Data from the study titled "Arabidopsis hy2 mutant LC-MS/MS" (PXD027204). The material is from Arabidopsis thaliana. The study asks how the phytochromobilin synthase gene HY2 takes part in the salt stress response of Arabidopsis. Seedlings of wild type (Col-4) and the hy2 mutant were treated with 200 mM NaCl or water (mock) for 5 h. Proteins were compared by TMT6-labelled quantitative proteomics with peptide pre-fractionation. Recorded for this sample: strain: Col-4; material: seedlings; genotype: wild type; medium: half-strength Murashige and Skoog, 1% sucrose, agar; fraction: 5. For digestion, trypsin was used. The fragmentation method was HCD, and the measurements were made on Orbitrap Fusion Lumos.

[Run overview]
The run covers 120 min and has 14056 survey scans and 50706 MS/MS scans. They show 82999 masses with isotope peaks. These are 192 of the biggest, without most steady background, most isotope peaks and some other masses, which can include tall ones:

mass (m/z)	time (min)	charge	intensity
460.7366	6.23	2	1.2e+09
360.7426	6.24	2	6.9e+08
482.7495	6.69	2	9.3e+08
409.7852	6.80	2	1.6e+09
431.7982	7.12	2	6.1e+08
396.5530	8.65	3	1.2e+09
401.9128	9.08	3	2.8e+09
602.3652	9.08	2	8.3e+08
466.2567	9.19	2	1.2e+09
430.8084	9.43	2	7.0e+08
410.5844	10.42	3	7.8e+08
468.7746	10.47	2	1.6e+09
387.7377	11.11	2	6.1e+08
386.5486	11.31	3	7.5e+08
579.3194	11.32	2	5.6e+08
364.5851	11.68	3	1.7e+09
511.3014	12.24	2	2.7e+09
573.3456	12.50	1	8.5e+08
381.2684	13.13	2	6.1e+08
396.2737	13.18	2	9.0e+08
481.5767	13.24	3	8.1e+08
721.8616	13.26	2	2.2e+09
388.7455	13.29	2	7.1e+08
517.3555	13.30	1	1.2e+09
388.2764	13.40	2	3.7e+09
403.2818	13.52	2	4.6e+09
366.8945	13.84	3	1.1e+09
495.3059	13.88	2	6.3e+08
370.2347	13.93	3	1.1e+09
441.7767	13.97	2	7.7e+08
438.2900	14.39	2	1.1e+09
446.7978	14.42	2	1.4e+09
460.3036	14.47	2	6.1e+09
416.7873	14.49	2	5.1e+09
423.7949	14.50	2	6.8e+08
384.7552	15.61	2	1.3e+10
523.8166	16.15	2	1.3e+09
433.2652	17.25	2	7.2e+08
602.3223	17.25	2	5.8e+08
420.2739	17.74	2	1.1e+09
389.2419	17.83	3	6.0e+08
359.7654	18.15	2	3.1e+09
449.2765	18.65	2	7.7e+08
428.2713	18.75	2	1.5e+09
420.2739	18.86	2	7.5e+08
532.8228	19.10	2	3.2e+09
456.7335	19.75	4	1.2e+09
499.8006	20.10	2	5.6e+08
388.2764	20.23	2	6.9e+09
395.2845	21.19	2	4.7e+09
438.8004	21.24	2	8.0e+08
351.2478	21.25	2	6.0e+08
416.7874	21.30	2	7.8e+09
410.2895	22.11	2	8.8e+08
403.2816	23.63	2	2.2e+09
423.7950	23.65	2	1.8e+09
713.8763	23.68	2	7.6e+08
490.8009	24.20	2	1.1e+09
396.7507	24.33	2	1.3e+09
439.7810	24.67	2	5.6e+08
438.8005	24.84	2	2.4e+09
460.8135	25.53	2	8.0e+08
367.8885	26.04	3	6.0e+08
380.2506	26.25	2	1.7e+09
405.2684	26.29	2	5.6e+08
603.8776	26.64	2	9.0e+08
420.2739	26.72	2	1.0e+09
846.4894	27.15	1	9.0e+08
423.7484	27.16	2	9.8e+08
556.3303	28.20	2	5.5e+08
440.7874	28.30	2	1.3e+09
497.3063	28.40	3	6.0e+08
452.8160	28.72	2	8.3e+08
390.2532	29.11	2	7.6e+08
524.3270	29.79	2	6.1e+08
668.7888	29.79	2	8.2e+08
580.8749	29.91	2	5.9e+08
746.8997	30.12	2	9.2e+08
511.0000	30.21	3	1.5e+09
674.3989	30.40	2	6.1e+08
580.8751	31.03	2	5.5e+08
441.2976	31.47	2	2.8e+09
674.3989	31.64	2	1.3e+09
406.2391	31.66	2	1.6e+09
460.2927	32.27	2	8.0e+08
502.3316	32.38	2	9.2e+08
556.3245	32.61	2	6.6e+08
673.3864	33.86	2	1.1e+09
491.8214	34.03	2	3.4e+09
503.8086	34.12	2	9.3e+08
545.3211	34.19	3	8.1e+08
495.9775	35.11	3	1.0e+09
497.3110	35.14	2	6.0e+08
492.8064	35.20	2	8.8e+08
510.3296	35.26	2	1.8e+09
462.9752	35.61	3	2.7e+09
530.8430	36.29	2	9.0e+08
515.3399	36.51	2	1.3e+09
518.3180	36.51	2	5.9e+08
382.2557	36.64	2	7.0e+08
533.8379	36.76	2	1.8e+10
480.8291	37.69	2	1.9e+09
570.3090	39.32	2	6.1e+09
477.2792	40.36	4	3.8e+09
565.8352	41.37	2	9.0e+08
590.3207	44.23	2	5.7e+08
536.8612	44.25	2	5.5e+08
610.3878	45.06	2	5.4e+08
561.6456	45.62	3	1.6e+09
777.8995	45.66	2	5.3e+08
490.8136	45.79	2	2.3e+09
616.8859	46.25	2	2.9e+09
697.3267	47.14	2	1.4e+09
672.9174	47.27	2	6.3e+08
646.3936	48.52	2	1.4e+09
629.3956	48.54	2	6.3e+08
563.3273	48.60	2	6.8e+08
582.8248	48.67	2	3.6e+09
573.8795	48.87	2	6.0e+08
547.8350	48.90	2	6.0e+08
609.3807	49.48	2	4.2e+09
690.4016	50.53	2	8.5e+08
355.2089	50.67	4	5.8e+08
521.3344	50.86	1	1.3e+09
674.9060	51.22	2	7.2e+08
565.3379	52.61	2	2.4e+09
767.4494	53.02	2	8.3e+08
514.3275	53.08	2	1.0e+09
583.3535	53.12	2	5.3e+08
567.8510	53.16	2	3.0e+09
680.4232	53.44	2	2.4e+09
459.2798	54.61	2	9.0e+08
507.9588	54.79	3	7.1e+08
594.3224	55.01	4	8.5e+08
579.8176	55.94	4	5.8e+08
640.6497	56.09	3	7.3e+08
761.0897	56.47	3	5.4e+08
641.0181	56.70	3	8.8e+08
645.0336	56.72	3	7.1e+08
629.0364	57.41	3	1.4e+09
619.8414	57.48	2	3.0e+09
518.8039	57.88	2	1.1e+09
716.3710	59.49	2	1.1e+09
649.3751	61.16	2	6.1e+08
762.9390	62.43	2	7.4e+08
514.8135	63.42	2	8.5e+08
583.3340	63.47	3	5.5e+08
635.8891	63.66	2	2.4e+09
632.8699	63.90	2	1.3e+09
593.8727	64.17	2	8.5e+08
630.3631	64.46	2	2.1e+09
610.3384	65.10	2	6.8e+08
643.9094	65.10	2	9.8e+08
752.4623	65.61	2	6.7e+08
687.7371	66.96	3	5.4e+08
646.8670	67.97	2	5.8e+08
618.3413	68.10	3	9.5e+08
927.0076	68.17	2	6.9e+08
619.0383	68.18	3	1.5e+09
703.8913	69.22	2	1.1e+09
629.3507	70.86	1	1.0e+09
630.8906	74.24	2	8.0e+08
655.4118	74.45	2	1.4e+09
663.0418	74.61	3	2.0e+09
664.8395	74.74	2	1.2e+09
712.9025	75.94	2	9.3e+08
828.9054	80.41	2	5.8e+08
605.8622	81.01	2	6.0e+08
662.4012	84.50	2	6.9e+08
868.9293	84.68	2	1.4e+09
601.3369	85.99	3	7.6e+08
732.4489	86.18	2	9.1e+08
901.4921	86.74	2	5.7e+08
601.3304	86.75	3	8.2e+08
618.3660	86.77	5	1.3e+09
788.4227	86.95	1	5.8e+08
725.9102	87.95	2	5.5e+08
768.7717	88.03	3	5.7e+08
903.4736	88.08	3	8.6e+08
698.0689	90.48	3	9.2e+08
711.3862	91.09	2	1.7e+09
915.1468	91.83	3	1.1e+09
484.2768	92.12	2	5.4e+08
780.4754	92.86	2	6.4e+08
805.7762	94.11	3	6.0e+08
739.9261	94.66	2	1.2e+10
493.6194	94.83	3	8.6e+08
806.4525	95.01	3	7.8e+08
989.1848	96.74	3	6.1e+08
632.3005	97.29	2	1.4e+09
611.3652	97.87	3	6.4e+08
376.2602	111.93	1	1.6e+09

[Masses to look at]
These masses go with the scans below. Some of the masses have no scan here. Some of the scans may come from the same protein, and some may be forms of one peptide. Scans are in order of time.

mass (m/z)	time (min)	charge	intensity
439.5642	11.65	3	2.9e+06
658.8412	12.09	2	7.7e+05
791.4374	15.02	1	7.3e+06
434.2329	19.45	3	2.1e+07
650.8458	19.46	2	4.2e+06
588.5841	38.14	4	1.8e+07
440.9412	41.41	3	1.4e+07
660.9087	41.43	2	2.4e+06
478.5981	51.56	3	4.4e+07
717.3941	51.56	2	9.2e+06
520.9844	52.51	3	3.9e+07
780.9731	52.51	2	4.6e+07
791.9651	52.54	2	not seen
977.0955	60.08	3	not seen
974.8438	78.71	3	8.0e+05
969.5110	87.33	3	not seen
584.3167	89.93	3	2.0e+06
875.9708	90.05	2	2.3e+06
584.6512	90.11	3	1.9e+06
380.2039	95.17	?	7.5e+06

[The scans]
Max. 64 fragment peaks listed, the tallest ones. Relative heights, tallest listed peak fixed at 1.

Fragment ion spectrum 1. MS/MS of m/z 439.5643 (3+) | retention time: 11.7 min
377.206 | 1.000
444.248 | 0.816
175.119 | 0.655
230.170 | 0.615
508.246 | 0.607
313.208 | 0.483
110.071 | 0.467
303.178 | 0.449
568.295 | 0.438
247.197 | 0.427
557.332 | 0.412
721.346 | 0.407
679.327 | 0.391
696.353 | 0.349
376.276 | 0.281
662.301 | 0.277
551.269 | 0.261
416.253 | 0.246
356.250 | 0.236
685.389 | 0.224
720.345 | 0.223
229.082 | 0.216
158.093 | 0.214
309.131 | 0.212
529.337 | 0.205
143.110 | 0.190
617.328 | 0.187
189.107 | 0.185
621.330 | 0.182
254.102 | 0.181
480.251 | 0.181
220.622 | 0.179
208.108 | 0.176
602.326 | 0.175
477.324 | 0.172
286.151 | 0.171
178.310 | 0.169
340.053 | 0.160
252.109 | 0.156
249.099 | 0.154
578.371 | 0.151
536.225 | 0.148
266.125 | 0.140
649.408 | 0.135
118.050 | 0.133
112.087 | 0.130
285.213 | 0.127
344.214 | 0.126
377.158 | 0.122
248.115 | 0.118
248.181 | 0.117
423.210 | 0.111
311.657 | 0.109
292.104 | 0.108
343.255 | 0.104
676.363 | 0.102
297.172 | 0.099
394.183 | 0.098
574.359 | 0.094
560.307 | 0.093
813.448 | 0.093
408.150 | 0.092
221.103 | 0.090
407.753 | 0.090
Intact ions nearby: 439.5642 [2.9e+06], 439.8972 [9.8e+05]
Candidates, best first:
- (tmt)-M(ox)MIQQHQR	near certain, 99%
Protein: Glutamate synthase 1 [NADH], chloroplastic (GLT1, Q9LV03)
Annotated peaks: 175.119 y1 +R, 303.178 y2 +Q, 220.622 y3(2+) +H, 568.295 y4 +Q, 696.353 y5 +Q, 377.206 b1 +(tmt)-M(ox), 508.246 b2 +M, 621.330 b3 +I, 158.093 y1-17, 286.151 y2-17, 423.210 y3-17, 551.269 y4-17, 679.327 y5-17, 444.248 b2-64, 557.332 b3-64, 685.389 b4-64, 813.448 b5-64, 480.251 a2, 394.183 int(QQH), 110.071 Imm-H, 112.087 Imm-R-17, 230.170 intact tag

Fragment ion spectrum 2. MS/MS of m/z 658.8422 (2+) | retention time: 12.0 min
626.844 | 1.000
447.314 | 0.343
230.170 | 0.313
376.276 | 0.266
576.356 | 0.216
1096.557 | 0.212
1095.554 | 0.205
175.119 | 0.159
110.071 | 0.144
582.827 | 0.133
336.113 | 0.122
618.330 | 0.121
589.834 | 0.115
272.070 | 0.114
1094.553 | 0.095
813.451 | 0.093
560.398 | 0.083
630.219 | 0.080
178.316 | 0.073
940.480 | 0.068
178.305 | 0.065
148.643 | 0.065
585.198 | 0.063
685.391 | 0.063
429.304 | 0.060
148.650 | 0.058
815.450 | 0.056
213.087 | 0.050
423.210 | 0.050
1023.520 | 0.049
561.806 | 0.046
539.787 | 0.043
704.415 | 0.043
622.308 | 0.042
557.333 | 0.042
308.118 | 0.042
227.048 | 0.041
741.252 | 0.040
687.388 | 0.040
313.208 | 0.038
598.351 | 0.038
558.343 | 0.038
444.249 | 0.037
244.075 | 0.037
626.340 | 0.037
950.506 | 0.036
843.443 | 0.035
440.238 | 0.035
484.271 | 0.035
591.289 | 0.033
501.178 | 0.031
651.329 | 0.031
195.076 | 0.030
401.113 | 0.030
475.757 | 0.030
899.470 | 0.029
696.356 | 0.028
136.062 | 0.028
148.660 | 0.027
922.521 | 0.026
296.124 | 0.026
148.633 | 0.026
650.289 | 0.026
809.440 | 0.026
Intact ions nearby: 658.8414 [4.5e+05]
Candidates, best first:
- (tmt)-M(ox)MIQQHQR	very likely, 90%
Protein: Glutamate synthase 1 [NADH], chloroplastic (GLT1, Q9LV03)
Annotated peaks: 175.119 y1 +R, 440.238 y3 +HQ, 696.356 y5 +QQ, 809.440 y6 +I, 940.480 y7 +M, 423.210 y3-17, 444.249 b2-64, 557.333 b3-64, 685.391 b4-64, 813.451 b5-64, 950.506 b6-64, 626.844 p-64(2+), 110.071 Imm-H, 230.170 intact tag

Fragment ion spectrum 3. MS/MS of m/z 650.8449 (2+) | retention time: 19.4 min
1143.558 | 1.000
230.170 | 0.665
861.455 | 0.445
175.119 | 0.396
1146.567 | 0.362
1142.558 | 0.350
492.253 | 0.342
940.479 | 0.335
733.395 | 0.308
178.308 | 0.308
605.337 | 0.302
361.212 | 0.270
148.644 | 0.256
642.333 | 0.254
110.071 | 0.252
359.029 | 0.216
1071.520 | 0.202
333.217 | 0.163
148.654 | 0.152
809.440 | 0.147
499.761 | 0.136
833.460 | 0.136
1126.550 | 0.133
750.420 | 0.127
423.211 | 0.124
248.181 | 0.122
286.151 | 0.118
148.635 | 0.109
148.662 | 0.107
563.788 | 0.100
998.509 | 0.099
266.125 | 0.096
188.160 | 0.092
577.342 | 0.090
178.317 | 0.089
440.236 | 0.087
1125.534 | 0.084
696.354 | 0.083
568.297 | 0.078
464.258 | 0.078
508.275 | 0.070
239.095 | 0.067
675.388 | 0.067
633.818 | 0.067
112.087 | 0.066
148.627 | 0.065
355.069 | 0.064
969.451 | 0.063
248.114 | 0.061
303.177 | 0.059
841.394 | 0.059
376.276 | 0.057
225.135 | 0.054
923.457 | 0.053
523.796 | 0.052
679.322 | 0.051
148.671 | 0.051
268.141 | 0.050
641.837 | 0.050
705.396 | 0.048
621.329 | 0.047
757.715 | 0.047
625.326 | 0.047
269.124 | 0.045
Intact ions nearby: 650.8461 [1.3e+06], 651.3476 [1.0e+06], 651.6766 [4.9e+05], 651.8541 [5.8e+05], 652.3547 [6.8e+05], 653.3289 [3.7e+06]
Relative to scan 2, this peptide measures about 15.99 Da lighter. Recurring here: scan 2's y1, y3, y5, y6 and y7.
Candidates, best first:
- (tmt)-MMIQQHQR	near certain, 99%
Protein: Glutamate synthase 1 [NADH], chloroplastic (GLT1, Q9LV03)
Annotated peaks: 175.119 y1 +R, 303.177 y2 +Q, 440.236 y3 +H, 568.297 y4 +Q, 696.354 y5 +Q, 809.440 y6 +I, 940.479 y7 +M, 361.212 b1 +(tmt)-M, 492.253 b2 +M, 605.337 b3 +I, 733.395 b4 +Q, 861.455 b5 +Q, 998.509 b6 +H, 499.761 b6(2+), 563.788 b7(2+) +Q, 286.151 y2-17, 423.211 y3-17, 679.322 y5-17, 923.457 y7-17, 333.217 a1, 464.258 a2, 577.342 a3, 705.396 a4, 833.460 a5, 641.837 p-18(2+), 642.333 p-17(2+), 266.125 int(QH), 110.071 Imm-H, 112.087 Imm-R-17, 230.170 intact tag

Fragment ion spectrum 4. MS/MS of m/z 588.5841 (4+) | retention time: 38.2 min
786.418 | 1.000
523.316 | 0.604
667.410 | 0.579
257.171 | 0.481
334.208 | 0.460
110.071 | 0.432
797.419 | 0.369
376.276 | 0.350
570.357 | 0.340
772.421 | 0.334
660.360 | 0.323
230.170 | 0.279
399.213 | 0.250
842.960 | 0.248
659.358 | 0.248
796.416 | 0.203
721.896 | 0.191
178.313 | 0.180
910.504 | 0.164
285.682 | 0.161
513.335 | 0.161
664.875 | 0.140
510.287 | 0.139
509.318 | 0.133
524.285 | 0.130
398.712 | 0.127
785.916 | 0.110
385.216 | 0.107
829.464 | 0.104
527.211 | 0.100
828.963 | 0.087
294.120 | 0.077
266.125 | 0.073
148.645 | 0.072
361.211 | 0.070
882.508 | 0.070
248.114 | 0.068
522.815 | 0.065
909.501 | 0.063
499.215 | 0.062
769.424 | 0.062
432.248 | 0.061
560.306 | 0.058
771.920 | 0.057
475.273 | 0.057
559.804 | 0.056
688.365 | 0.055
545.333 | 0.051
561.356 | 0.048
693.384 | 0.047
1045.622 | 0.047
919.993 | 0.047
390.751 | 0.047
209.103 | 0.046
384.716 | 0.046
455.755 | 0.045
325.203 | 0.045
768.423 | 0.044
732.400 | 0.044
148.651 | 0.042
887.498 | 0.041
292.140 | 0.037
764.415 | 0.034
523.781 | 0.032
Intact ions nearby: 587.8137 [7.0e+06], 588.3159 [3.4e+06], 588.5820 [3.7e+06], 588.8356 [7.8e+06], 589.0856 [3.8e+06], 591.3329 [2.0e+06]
Candidates, best first:
- (tmt)-MAQGAK(tmt)PGEGGELPGHK(tmt)	near certain, 99%
Protein: Glutamate synthase 1 [NADH], chloroplastic (GLT1, Q9LV03)
Annotated peaks: 376.276 y1 +K(tmt), 513.335 y2 +H, 257.171 y2(2+), 570.357 y3 +G, 285.682 y3(2+), 667.410 y4 +P, 334.208 y4(2+), 390.751 y5(2+) +L, 361.211 b1 +(tmt)-M, 432.248 b2 +A, 560.306 b3 +Q, 688.365 b5 +GA, 1045.622 b6 +K(tmt), 523.316 b6(2+), 664.875 b9(2+) +PGE, 693.384 b10(2+) +G, 721.896 b11(2+) +G, 786.418 b12(2+) +E, 842.960 b13(2+) +L, 919.993 b15(2+) +PG, 659.358 b16(3+) +H, 475.273 y7-17(2+), 887.498 y14-18(2+), 292.140 int(PGH), 527.211 int(PGEGGE), 110.071 Imm-H, 230.170 intact tag

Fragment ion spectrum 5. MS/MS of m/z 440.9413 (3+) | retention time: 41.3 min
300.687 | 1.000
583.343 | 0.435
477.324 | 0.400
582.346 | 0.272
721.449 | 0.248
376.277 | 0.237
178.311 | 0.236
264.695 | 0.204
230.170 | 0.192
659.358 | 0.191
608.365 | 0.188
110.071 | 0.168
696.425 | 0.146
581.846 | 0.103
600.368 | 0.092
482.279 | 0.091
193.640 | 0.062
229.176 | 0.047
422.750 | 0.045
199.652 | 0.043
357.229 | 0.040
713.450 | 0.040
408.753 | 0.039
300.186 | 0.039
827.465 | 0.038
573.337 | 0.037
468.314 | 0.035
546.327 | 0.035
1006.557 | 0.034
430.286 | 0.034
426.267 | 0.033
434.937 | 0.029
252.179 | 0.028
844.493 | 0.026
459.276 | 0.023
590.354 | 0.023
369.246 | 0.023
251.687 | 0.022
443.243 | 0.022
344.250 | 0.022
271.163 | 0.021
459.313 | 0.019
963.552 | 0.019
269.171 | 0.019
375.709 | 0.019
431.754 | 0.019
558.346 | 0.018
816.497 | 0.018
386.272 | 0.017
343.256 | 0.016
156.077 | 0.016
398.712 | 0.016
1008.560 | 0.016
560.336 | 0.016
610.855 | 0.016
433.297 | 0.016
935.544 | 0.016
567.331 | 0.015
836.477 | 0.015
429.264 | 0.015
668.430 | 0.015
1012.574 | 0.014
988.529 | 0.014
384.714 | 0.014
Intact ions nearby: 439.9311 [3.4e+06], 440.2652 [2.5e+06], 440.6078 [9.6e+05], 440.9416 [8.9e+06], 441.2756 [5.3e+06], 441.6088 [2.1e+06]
Candidates, best first:
- (tmt)-RVDLMTK(tmt)	near certain, 99%
Protein: Glutamate synthase 1 [NADH], chloroplastic (GLT1, Q9LV03)
Annotated peaks: 376.277 y1 +K(tmt), 477.324 y2 +T, 608.365 y3 +M, 721.449 y4 +L, 836.477 y5 +D, 935.544 y6 +V, 386.272 b1 +(tmt)-R, 193.640 b1(2+), 600.368 b3 +VD, 300.687 b3(2+), 713.450 b4 +L, 357.229 b4(2+), 844.493 b5 +M, 422.750 b5(2+), 459.313 y2-18, 590.354 y3-18, 459.276 y6-18(2+), 468.314 b2-17, 583.343 b3-17, 696.425 b4-17, 827.465 b5-17, 816.497 a5, 434.937 p-18(3+), 230.170 intact tag

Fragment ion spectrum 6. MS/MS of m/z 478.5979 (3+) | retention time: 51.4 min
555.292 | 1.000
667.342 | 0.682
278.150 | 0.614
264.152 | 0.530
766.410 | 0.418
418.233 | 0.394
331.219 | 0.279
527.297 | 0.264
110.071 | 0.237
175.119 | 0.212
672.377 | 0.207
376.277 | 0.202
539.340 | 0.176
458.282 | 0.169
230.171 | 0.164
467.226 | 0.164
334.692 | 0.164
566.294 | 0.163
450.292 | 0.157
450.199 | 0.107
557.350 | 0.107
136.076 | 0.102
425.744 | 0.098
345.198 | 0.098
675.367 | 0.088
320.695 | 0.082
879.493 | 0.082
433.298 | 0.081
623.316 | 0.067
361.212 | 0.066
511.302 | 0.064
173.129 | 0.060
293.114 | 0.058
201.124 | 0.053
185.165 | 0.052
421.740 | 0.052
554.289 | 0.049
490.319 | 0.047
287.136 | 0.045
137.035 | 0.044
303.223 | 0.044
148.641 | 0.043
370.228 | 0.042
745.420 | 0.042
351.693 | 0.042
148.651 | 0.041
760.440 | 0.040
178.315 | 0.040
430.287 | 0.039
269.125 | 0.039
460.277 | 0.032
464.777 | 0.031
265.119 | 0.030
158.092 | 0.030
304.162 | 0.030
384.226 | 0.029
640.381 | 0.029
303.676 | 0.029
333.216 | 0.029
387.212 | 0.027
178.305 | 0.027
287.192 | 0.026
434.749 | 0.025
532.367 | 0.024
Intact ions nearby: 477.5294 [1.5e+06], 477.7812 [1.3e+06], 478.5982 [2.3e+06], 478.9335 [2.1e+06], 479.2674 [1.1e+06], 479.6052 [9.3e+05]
Candidates, best first:
- (tmt)-MGHLVTVYER	near certain, 99%
Protein: Glutamate synthase 1 [NADH], chloroplastic (GLT1, Q9LV03)
Annotated peaks: 175.119 y1 +R, 304.162 y2 +E, 467.226 y3 +Y, 566.294 y4 +V, 667.342 y5 +T, 766.410 y6 +V, 879.493 y7 +L, 361.212 b1 +(tmt)-M, 418.233 b2 +G, 555.292 b3 +H, 278.150 b3(2+), 334.692 b4(2+) +L, 384.226 b5(2+) +V, 434.749 b6(2+) +T, 158.092 y1-17, 287.136 y2-17, 450.199 y3-17, 425.744 b6-18(2+), 333.216 a1, 527.297 a3, 173.129 int(VT-28), 201.124 int(VT), 265.119 int(YE-28), 293.114 int(YE), 110.071 Imm-H, 136.076 Imm-Y, 230.171 intact tag

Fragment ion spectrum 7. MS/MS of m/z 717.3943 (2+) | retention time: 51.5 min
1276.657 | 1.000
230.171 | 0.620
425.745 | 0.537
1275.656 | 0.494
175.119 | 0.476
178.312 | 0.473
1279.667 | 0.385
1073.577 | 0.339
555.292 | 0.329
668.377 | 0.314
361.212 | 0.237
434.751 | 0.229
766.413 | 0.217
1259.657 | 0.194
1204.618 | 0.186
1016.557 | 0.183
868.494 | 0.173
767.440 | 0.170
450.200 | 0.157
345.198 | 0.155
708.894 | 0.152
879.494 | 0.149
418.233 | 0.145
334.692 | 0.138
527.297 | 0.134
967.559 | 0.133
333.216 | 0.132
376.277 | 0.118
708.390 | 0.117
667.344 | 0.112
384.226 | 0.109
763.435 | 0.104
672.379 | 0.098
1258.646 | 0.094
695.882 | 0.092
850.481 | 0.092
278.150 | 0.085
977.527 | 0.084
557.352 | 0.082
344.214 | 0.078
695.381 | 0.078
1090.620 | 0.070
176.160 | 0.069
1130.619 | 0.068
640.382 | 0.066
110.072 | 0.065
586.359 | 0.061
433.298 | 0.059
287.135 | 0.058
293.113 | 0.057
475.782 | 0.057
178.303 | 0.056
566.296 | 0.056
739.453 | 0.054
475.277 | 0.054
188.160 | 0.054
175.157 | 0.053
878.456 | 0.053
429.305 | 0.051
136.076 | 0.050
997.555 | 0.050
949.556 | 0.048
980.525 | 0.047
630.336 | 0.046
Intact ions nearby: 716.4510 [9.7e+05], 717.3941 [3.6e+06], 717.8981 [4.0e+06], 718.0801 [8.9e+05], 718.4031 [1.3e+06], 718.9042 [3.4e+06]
The same neutral mass as scan 6, at another charge and at about the same time. Shared peaks include that scan's b3, b5(2+), b6(2+), y1, y4, y5, y6 and y7.
Candidates, best first:
- (tmt)-MGHLVTVYER	near certain, 99%
Protein: Glutamate synthase 1 [NADH], chloroplastic (GLT1, Q9LV03)
Annotated peaks: 175.119 y1 +R, 566.296 y4 +VYE, 667.344 y5 +T, 766.413 y6 +V, 879.494 y7 +L, 1016.557 y8 +H, 1073.577 y9 +G, 361.212 b1 +(tmt)-M, 418.233 b2 +G, 555.292 b3 +H, 668.377 b4 +L, 767.440 b5 +V, 384.226 b5(2+), 868.494 b6 +T, 434.751 b6(2+), 967.559 b7 +V, 1130.619 b8 +Y, 1259.657 b9 +E, 630.336 b9(2+), 287.135 y2-17, 450.200 y3-17, 850.481 b6-18, 425.745 b6-18(2+), 949.556 b7-18, 475.277 b7-18(2+), 333.216 a1, 527.297 a3, 640.382 a4, 739.453 a5, 708.390 p-18(2+), 293.113 int(YE), 110.072 Imm-H, 136.076 Imm-Y, 230.171 intact tag, 475.782 b7-18(2+) isotope, 708.894 p-18(2+) isotope

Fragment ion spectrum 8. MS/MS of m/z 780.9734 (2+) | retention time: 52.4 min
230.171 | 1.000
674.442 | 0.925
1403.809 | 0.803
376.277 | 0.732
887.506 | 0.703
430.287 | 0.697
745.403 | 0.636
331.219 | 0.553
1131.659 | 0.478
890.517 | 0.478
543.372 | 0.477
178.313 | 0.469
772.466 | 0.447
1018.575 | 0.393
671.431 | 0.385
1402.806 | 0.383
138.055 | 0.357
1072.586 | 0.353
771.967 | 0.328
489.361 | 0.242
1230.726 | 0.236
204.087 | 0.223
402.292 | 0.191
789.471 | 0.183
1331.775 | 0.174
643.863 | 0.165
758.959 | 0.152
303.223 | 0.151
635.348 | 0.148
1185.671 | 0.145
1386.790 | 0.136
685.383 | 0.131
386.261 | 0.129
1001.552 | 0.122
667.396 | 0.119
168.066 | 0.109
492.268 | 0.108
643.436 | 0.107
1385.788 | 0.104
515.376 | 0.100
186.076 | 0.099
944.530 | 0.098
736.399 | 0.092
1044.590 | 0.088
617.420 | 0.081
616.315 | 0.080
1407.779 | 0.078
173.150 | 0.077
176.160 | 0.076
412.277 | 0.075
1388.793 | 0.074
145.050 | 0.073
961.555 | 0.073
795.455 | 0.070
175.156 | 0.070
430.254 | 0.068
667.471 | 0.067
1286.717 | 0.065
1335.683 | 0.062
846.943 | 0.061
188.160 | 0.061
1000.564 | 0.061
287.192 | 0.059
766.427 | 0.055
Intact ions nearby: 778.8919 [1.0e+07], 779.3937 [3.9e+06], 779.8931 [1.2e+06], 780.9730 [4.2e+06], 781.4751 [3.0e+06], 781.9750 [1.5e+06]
Candidates, best first:
- (tmt)-TVLQTDGQLK(tmt)	near certain, 99%
Protein: Glutamate synthase 1 [NADH], chloroplastic (GLT1, Q9LV03)
Annotated peaks: 376.277 y1 +K(tmt), 489.361 y2 +L, 617.420 y3 +Q, 674.442 y4 +G, 789.471 y5 +D, 890.517 y6 +T, 1018.575 y7 +Q, 1131.659 y8 +L, 1230.726 y9 +V, 331.219 b1 +(tmt)-T, 430.287 b2 +V, 543.372 b3 +L, 671.431 b4 +Q, 887.506 b6 +TD, 944.530 b7 +G, 1072.586 b8 +Q, 1185.671 b9 +L, 1000.564 y7-18, 1001.552 y7-17, 412.277 b2-18, 303.223 a1, 402.292 a2, 515.376 a3, 643.436 a4, 1044.590 a8, 771.967 p-18(2+), 230.171 intact tag, 772.466 p-18(2+) isotope

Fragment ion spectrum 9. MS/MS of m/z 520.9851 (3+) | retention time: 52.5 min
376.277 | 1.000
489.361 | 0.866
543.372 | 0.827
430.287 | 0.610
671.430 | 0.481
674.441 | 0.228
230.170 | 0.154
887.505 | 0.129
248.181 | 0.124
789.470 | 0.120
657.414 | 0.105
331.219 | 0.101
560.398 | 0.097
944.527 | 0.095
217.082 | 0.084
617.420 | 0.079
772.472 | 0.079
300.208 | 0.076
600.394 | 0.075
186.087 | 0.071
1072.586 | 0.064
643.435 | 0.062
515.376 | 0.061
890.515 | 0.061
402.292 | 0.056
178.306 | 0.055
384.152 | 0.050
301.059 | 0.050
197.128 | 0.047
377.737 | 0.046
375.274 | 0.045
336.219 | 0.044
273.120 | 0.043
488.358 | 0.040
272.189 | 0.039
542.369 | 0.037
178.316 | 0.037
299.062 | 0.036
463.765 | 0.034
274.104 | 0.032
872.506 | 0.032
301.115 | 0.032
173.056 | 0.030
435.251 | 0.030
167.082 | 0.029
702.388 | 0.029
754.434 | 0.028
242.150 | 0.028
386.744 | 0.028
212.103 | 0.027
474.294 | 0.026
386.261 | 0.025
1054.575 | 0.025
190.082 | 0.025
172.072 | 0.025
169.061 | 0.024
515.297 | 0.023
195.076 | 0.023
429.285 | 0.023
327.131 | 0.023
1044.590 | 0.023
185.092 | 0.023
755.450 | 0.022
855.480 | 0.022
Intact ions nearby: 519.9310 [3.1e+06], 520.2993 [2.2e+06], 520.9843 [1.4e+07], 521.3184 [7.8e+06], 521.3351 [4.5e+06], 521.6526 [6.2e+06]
The same neutral mass as scan 8, in a different charge state and at about the same time. Shared peaks include that scan's b7, b8, y1, y2, y3, y4, y5 and y6.
Candidates, best first:
- (tmt)-TVLQTDGQLK(tmt)	near certain, 99%
Protein: Glutamate synthase 1 [NADH], chloroplastic (GLT1, Q9LV03)
Annotated peaks: 376.277 y1 +K(tmt), 489.361 y2 +L, 617.420 y3 +Q, 674.441 y4 +G, 789.470 y5 +D, 890.515 y6 +T, 331.219 b1 +(tmt)-T, 430.287 b2 +V, 543.372 b3 +L, 671.430 b4 +Q, 772.472 b5 +T, 887.505 b6 +D, 944.527 b7 +G, 1072.586 b8 +Q, 600.394 y3-17, 657.414 y4-17, 872.506 y6-18, 755.450 b5-17, 1054.575 b8-18, 402.292 a2, 515.376 a3, 643.435 a4, 1044.590 a8, 173.056 int(DG), 186.087 int(GQ), 217.082 int(TD), 242.150 int(LQ), 274.104 int(TDG), 301.115 int(DGQ), 230.170 intact tag

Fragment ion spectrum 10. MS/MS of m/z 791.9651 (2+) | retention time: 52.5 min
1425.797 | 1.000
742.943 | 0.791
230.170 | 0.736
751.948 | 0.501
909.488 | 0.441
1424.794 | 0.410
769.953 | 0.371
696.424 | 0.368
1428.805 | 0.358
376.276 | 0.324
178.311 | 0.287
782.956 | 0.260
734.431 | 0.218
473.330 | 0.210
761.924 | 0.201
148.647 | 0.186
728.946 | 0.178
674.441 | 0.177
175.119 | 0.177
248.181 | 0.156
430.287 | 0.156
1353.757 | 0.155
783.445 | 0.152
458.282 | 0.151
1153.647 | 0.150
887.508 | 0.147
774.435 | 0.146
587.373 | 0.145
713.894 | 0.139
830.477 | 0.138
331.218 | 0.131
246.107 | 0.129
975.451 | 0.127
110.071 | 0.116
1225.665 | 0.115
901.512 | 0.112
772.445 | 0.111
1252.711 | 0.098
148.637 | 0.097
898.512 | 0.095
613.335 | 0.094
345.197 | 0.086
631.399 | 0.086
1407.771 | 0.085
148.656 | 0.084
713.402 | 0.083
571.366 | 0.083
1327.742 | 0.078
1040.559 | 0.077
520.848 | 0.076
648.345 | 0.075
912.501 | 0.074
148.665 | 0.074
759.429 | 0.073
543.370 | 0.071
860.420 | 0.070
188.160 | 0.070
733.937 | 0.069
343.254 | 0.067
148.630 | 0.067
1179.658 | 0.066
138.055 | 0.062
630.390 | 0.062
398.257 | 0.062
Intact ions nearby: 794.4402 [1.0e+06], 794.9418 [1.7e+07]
Against scan 9, the neutral mass is about 21.98 Da heavier. Recurring here: scan 9's b1, b2, b3, y1 and y4. Moved by the same mass: that scan's b6 to 909.488, y6 to 912.501.
Candidates, best first:
- (tmt)-TVLQTDGQLK(tmt) plus a sodium ion in place of a proton (+21.982 Da), site not determined	very likely, 90%
Protein: Glutamate synthase 1 [NADH], chloroplastic (GLT1, Q9LV03)
Annotated peaks: 376.276 y1 +K(tmt), 674.441 y4 +GQL, 912.501 y6 +TD(na), 1040.559 y7 +Q, 1153.647 y8 +L, 1252.711 y9 +V, 331.218 b1 +(tmt)-T, 430.287 b2 +V, 543.370 b3 +L, 909.488 b6 +QTD(na), 782.956 p-18(2+), 783.445 p-17(2+), 230.170 intact tag

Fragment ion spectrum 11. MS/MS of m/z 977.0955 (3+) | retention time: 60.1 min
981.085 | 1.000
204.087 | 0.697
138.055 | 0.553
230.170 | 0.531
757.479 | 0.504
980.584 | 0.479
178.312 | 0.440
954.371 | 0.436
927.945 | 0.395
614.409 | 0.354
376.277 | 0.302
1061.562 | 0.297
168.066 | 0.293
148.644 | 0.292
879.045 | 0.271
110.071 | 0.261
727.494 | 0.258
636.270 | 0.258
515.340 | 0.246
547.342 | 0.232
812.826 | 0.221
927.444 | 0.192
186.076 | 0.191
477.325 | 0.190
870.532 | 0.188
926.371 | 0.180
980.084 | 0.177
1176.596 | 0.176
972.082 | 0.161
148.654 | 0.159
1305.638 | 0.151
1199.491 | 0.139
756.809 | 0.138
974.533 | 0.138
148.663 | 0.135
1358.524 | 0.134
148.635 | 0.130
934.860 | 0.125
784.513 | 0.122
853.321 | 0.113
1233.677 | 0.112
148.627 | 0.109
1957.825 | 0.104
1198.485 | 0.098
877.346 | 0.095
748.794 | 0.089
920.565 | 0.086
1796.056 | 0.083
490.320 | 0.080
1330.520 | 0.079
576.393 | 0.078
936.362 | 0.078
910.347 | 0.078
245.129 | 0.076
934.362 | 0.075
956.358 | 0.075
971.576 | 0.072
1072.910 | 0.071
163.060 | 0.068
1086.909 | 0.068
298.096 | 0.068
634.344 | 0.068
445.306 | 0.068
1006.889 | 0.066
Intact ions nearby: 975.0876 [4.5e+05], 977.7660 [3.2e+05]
Candidates, best first:
- (tmt)-C(cam)MDC(cam)GTPFC(cam)HQEN(deam)SGC(cam)PLGNK(tmt) via the M+1 peak	very likely, 90%
Protein: Glutamate synthase 1 [NADH], chloroplastic (GLT1, Q9LV03)
Annotated peaks: 376.277 y1 +K(tmt), 490.320 y2 +N, 547.342 y3 +G, 757.479 y5 +PL, 974.533 y7 +GC(cam), 1061.562 y8 +S, 1176.596 y9 +N(deam), 1305.638 y10 +E, 636.270 b3 +(tmt)-C(cam)MD, 853.321 b5 +C(cam)G, 954.371 b6 +T, 1198.485 b8 +PF, 1358.524 b9 +C(cam), 934.362 b13(2+), 936.362 b6-18, 926.371 a6, 1330.520 a9, 110.071 Imm-H, 230.170 intact tag, 934.860 b13(2+) isotope, 1199.491 b8 isotope

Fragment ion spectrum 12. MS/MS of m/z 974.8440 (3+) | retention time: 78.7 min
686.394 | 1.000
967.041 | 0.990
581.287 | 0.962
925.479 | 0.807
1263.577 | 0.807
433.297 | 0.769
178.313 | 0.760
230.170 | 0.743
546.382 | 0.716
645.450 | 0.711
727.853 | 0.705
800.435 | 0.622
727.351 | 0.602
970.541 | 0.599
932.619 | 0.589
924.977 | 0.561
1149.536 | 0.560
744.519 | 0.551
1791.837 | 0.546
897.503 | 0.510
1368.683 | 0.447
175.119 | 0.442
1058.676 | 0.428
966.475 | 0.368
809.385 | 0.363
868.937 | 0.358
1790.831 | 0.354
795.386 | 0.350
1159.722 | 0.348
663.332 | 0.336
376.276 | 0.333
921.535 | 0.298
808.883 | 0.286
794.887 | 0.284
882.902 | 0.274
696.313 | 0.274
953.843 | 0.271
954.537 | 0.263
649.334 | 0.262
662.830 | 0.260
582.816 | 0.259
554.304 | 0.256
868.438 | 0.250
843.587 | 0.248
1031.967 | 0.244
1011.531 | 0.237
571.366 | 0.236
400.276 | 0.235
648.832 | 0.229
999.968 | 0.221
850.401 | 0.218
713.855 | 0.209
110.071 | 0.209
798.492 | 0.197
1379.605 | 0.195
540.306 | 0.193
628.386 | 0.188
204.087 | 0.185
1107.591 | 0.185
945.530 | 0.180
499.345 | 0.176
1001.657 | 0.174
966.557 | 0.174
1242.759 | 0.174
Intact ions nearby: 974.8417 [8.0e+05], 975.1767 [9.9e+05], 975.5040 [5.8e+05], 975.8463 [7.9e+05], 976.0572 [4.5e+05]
Candidates, best first:
- (tmt)-AVVEGLGDHGC(cam)EYM(ox)TGGTVVVLGK(tmt)	near certain, 99%
Protein: Glutamate synthase 1 [NADH], chloroplastic (GLT1, Q9LV03)
Annotated peaks: 376.276 y1 +K(tmt), 433.297 y2 +G, 546.382 y3 +L, 645.450 y4 +V, 744.519 y5 +V, 843.587 y6 +V, 1001.657 y8 +GT, 1058.676 y9 +G, 1159.722 y10 +T, 400.276 b2 +(tmt)-AV, 499.345 b3 +V, 628.386 b4 +E, 798.492 b6 +GL, 970.541 b8 +GD, 1107.591 b9 +H, 554.304 b9(2+), 582.816 b10(2+) +G, 662.830 b11(2+) +C(cam), 727.351 b12(2+) +E, 808.883 b13(2+) +Y, 571.366 y10-18(2+), 1242.759 y11-64, 110.071 Imm-H, 230.170 intact tag, 663.332 b11(2+) isotope, 727.853 b12(2+) isotope, 809.385 b13(2+) isotope

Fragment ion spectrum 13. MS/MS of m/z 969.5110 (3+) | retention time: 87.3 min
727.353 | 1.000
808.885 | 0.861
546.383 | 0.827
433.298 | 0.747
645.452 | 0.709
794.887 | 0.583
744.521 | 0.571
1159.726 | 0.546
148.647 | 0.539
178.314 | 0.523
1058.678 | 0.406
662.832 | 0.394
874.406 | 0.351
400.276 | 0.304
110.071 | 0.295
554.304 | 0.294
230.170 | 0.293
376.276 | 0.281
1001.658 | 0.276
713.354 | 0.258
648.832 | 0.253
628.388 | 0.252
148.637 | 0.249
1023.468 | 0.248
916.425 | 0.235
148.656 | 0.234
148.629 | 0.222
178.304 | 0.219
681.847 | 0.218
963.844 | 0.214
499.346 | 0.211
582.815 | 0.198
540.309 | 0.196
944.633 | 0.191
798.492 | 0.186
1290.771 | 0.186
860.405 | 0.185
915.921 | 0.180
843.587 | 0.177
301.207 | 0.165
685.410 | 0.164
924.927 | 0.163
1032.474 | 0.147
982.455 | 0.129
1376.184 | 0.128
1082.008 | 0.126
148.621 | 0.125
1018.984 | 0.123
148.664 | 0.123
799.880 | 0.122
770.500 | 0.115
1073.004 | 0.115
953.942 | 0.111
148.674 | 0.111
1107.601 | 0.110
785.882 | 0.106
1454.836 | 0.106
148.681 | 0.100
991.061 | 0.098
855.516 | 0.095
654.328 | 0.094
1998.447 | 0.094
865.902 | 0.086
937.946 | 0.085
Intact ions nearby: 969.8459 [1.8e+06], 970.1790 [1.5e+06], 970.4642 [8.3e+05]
Against scan 12, this peptide measures about 16.00 Da lighter. Recurring here: that scan's y2, y3, y4, y5, y6, y8, y9 and y10.
Candidates, best first:
- (tmt)-AVVEGLGDHGC(cam)EYMTGGTVVVLGK(tmt)	near certain, 99%
Protein: Glutamate synthase 1 [NADH], chloroplastic (GLT1, Q9LV03)
Annotated peaks: 376.276 y1 +K(tmt), 433.298 y2 +G, 546.383 y3 +L, 645.452 y4 +V, 744.521 y5 +V, 843.587 y6 +V, 944.633 y7 +T, 1001.658 y8 +G, 1058.678 y9 +G, 1159.726 y10 +T, 1290.771 y11 +M, 301.207 b1 +(tmt)-A, 400.276 b2 +V, 499.346 b3 +V, 628.388 b4 +E, 685.410 b5 +G, 798.492 b6 +L, 855.516 b7 +G, 1107.601 b9 +DH, 554.304 b9(2+), 582.815 b10(2+) +G, 662.832 b11(2+) +C(cam), 727.353 b12(2+) +E, 808.885 b13(2+) +Y, 874.406 b14(2+) +M, 924.927 b15(2+) +T, 1032.474 b18(2+) +GGT, 1082.008 b19(2+) +V, 799.880 b13-18(2+), 915.921 b15-18(2+), 1023.468 b18-18(2+), 1073.004 b19-18(2+), 770.500 a6, 963.844 p-17(3+), 110.071 Imm-H, 230.170 intact tag, 916.425 b15-18(2+) isotope

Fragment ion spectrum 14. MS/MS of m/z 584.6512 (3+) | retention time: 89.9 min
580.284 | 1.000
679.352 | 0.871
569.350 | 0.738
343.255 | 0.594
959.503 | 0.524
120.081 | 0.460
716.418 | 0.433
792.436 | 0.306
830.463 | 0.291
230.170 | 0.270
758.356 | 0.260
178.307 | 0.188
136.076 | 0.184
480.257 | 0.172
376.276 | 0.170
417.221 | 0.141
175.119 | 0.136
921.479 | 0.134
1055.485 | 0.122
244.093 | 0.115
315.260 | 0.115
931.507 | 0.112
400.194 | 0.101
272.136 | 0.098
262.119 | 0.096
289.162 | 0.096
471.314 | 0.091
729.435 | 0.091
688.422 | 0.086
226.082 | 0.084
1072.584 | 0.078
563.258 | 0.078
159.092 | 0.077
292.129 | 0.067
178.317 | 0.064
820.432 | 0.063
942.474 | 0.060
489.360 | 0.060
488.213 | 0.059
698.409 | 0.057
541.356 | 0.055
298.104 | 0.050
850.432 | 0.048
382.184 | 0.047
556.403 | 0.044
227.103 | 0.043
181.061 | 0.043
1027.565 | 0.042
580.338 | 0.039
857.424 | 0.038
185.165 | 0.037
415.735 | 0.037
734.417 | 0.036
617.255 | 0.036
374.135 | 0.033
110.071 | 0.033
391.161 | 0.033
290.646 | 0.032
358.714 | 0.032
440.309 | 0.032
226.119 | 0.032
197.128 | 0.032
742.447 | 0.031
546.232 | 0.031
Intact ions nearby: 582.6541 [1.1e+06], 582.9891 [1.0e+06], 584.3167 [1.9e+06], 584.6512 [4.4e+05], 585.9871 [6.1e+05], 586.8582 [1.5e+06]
Candidates, best first:
- (tmt)-IPEFNELVYQNR via the M+1 peak	near certain, 99%
Protein: Glutamate synthase 1 [NADH], chloroplastic (GLT1, Q9LV03)
Annotated peaks: 175.119 y1 +R, 289.162 y2 +N, 417.221 y3 +Q, 580.284 y4 +Y, 290.646 y4(2+), 679.352 y5 +V, 792.436 y6 +L, 921.479 y7 +E, 343.255 b1 +(tmt)-I, 440.309 b2 +P, 569.350 b3 +E, 716.418 b4 +F, 830.463 b5 +N, 959.503 b6 +E, 1072.584 b7 +L, 272.136 y2-17, 400.194 y3-17, 563.258 y4-17, 698.409 b4-18, 942.474 b6-17, 315.260 a1, 541.356 a3, 688.422 a4, 931.507 a6, 226.082 int(NE-18), 227.103 int(PE), 244.093 int(NE), 262.119 int(FN), 292.129 int(YQ), 391.161 int(EFN), 488.213 int(PEFN), 617.255 int(PEFNE), 120.081 Imm-F, 136.076 Imm-Y, 230.170 intact tag

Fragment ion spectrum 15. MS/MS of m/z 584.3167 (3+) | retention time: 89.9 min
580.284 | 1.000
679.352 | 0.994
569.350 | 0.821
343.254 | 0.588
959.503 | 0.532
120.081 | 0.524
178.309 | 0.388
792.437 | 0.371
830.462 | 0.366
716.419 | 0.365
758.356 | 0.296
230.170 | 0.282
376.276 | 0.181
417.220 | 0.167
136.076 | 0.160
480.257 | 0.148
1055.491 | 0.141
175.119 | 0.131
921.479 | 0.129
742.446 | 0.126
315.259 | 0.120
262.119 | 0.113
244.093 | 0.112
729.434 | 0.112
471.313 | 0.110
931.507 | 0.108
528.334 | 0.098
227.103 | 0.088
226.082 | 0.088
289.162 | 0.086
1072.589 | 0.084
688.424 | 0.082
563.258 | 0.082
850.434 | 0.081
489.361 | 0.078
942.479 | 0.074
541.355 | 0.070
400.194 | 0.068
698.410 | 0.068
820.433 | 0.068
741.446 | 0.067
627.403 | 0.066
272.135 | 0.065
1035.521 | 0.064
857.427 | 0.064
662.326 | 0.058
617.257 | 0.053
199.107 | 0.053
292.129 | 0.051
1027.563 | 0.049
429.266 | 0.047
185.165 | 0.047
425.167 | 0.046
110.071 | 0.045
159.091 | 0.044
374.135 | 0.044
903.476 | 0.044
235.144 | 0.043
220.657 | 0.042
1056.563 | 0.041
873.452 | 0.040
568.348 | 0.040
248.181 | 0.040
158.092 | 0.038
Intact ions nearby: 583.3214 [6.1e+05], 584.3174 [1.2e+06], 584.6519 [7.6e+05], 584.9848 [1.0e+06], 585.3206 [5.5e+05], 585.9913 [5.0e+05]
Candidates, best first:
- (tmt)-IPEFNELVYQNR	near certain, 99%
Protein: Glutamate synthase 1 [NADH], chloroplastic (GLT1, Q9LV03)
Annotated peaks: 175.119 y1 +R, 289.162 y2 +N, 417.220 y3 +Q, 580.284 y4 +Y, 679.352 y5 +V, 792.437 y6 +L, 921.479 y7 +E, 1035.521 y8 +N, 343.254 b1 +(tmt)-I, 569.350 b3 +PE, 716.419 b4 +F, 830.462 b5 +N, 959.503 b6 +E, 1072.589 b7 +L, 158.092 y1-17, 272.135 y2-17, 400.194 y3-17, 563.258 y4-17, 662.326 y5-17, 903.476 y7-18, 698.410 b4-18, 942.479 b6-17, 315.259 a1, 541.355 a3, 688.424 a4, 931.507 a6, 199.107 int(PE-28), 226.082 int(NE-18), 227.103 int(PE), 244.093 int(NE), 262.119 int(FN), 292.129 int(YQ), 617.257 int(PEFNE), 120.081 Imm-F, 136.076 Imm-Y, 230.170 intact tag

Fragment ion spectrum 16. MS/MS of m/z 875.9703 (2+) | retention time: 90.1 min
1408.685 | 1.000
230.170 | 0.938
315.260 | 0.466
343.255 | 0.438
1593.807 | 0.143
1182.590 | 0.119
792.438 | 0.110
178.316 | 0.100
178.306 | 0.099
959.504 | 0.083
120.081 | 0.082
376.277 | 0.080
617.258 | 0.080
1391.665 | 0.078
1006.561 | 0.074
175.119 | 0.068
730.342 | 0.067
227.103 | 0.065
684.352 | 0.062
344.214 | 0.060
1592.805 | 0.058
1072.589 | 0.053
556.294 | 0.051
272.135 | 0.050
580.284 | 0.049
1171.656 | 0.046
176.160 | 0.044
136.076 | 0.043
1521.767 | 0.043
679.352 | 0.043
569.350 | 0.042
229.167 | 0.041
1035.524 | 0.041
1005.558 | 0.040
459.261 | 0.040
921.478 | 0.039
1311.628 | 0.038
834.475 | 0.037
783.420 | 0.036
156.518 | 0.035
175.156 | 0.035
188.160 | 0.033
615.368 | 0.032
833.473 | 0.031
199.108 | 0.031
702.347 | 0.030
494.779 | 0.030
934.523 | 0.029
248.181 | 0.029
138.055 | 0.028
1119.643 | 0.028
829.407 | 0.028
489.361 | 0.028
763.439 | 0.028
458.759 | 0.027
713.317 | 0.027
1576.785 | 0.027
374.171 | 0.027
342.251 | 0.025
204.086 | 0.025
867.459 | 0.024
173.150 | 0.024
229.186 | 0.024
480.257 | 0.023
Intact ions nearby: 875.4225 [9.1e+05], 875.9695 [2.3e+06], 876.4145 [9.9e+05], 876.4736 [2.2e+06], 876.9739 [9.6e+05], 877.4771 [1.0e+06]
The same neutral mass as scan 15, at another charge and at about the same time. Recurring here: scan 15's b6, b7, y1, y4, y5, y6, y7 and y8.
Candidates, best first:
- (tmt)-IPEFNELVYQNR	near certain, 99%
Protein: Glutamate synthase 1 [NADH], chloroplastic (GLT1, Q9LV03)
Annotated peaks: 175.119 y1 +R, 580.284 y4 +YQN, 679.352 y5 +V, 792.438 y6 +L, 921.478 y7 +E, 1035.524 y8 +N, 1182.590 y9 +F, 1311.628 y10 +E, 1408.685 y11 +P, 343.255 b1 +(tmt)-I, 569.350 b3 +PE, 959.504 b6 +FNE, 1072.589 b7 +L, 1171.656 b8 +V, 272.135 y2-17, 1391.665 y11-17, 315.260 a1, 867.459 p-17(2+), 199.108 int(PE-28), 227.103 int(PE), 374.171 int(PEF), 617.258 int(PEFNE), 730.342 int(PEFNEL), 120.081 Imm-F, 136.076 Imm-Y, 230.170 intact tag

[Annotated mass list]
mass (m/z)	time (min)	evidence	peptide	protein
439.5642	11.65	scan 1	(tmt)-M(ox)MIQQHQR	GLT1
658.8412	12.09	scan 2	(tmt)-M(ox)MIQQHQR	GLT1
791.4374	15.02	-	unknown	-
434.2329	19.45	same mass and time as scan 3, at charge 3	(tmt)-MMIQQHQR	GLT1
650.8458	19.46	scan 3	(tmt)-MMIQQHQR	GLT1
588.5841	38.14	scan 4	(tmt)-MAQGAK(tmt)PGEGGELPGHK(tmt)	GLT1
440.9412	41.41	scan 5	(tmt)-RVDLMTK(tmt)	GLT1
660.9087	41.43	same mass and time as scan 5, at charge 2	(tmt)-RVDLMTK(tmt)	GLT1
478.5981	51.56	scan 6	(tmt)-MGHLVTVYER	GLT1
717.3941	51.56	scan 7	(tmt)-MGHLVTVYER	GLT1
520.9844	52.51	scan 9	(tmt)-TVLQTDGQLK(tmt)	GLT1
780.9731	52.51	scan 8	(tmt)-TVLQTDGQLK(tmt)	GLT1
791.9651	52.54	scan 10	(tmt)-TVLQTDGQLK(tmt) plus a sodium ion in place of a proton (+21.982 Da), site not determined	GLT1
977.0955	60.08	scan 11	(tmt)-C(cam)MDC(cam)GTPFC(cam)HQEN(deam)SGC(cam)PLGNK(tmt) via the M+1 peak	GLT1
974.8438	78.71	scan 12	(tmt)-AVVEGLGDHGC(cam)EYM(ox)TGGTVVVLGK(tmt)	GLT1
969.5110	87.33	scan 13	(tmt)-AVVEGLGDHGC(cam)EYMTGGTVVVLGK(tmt)	GLT1
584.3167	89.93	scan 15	(tmt)-IPEFNELVYQNR	GLT1
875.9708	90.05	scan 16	(tmt)-IPEFNELVYQNR	GLT1
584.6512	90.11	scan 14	(tmt)-IPEFNELVYQNR via the M+1 peak	GLT1
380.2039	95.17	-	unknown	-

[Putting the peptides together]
- Scans 1, 2, 3, 4, 5, 6, 7, 8, 9, 10, 11, 12, 13, 14, 15 and 16: 8 peptides of Glutamate synthase 1 [NADH], chloroplastic (GLT1, Q9LV03). These scans cover residues 1094-1110, 1227-1236, 1522-1545, 1593-1600, 1745-1777, 1867-1876 and 1902-1908 of its 2208 residues.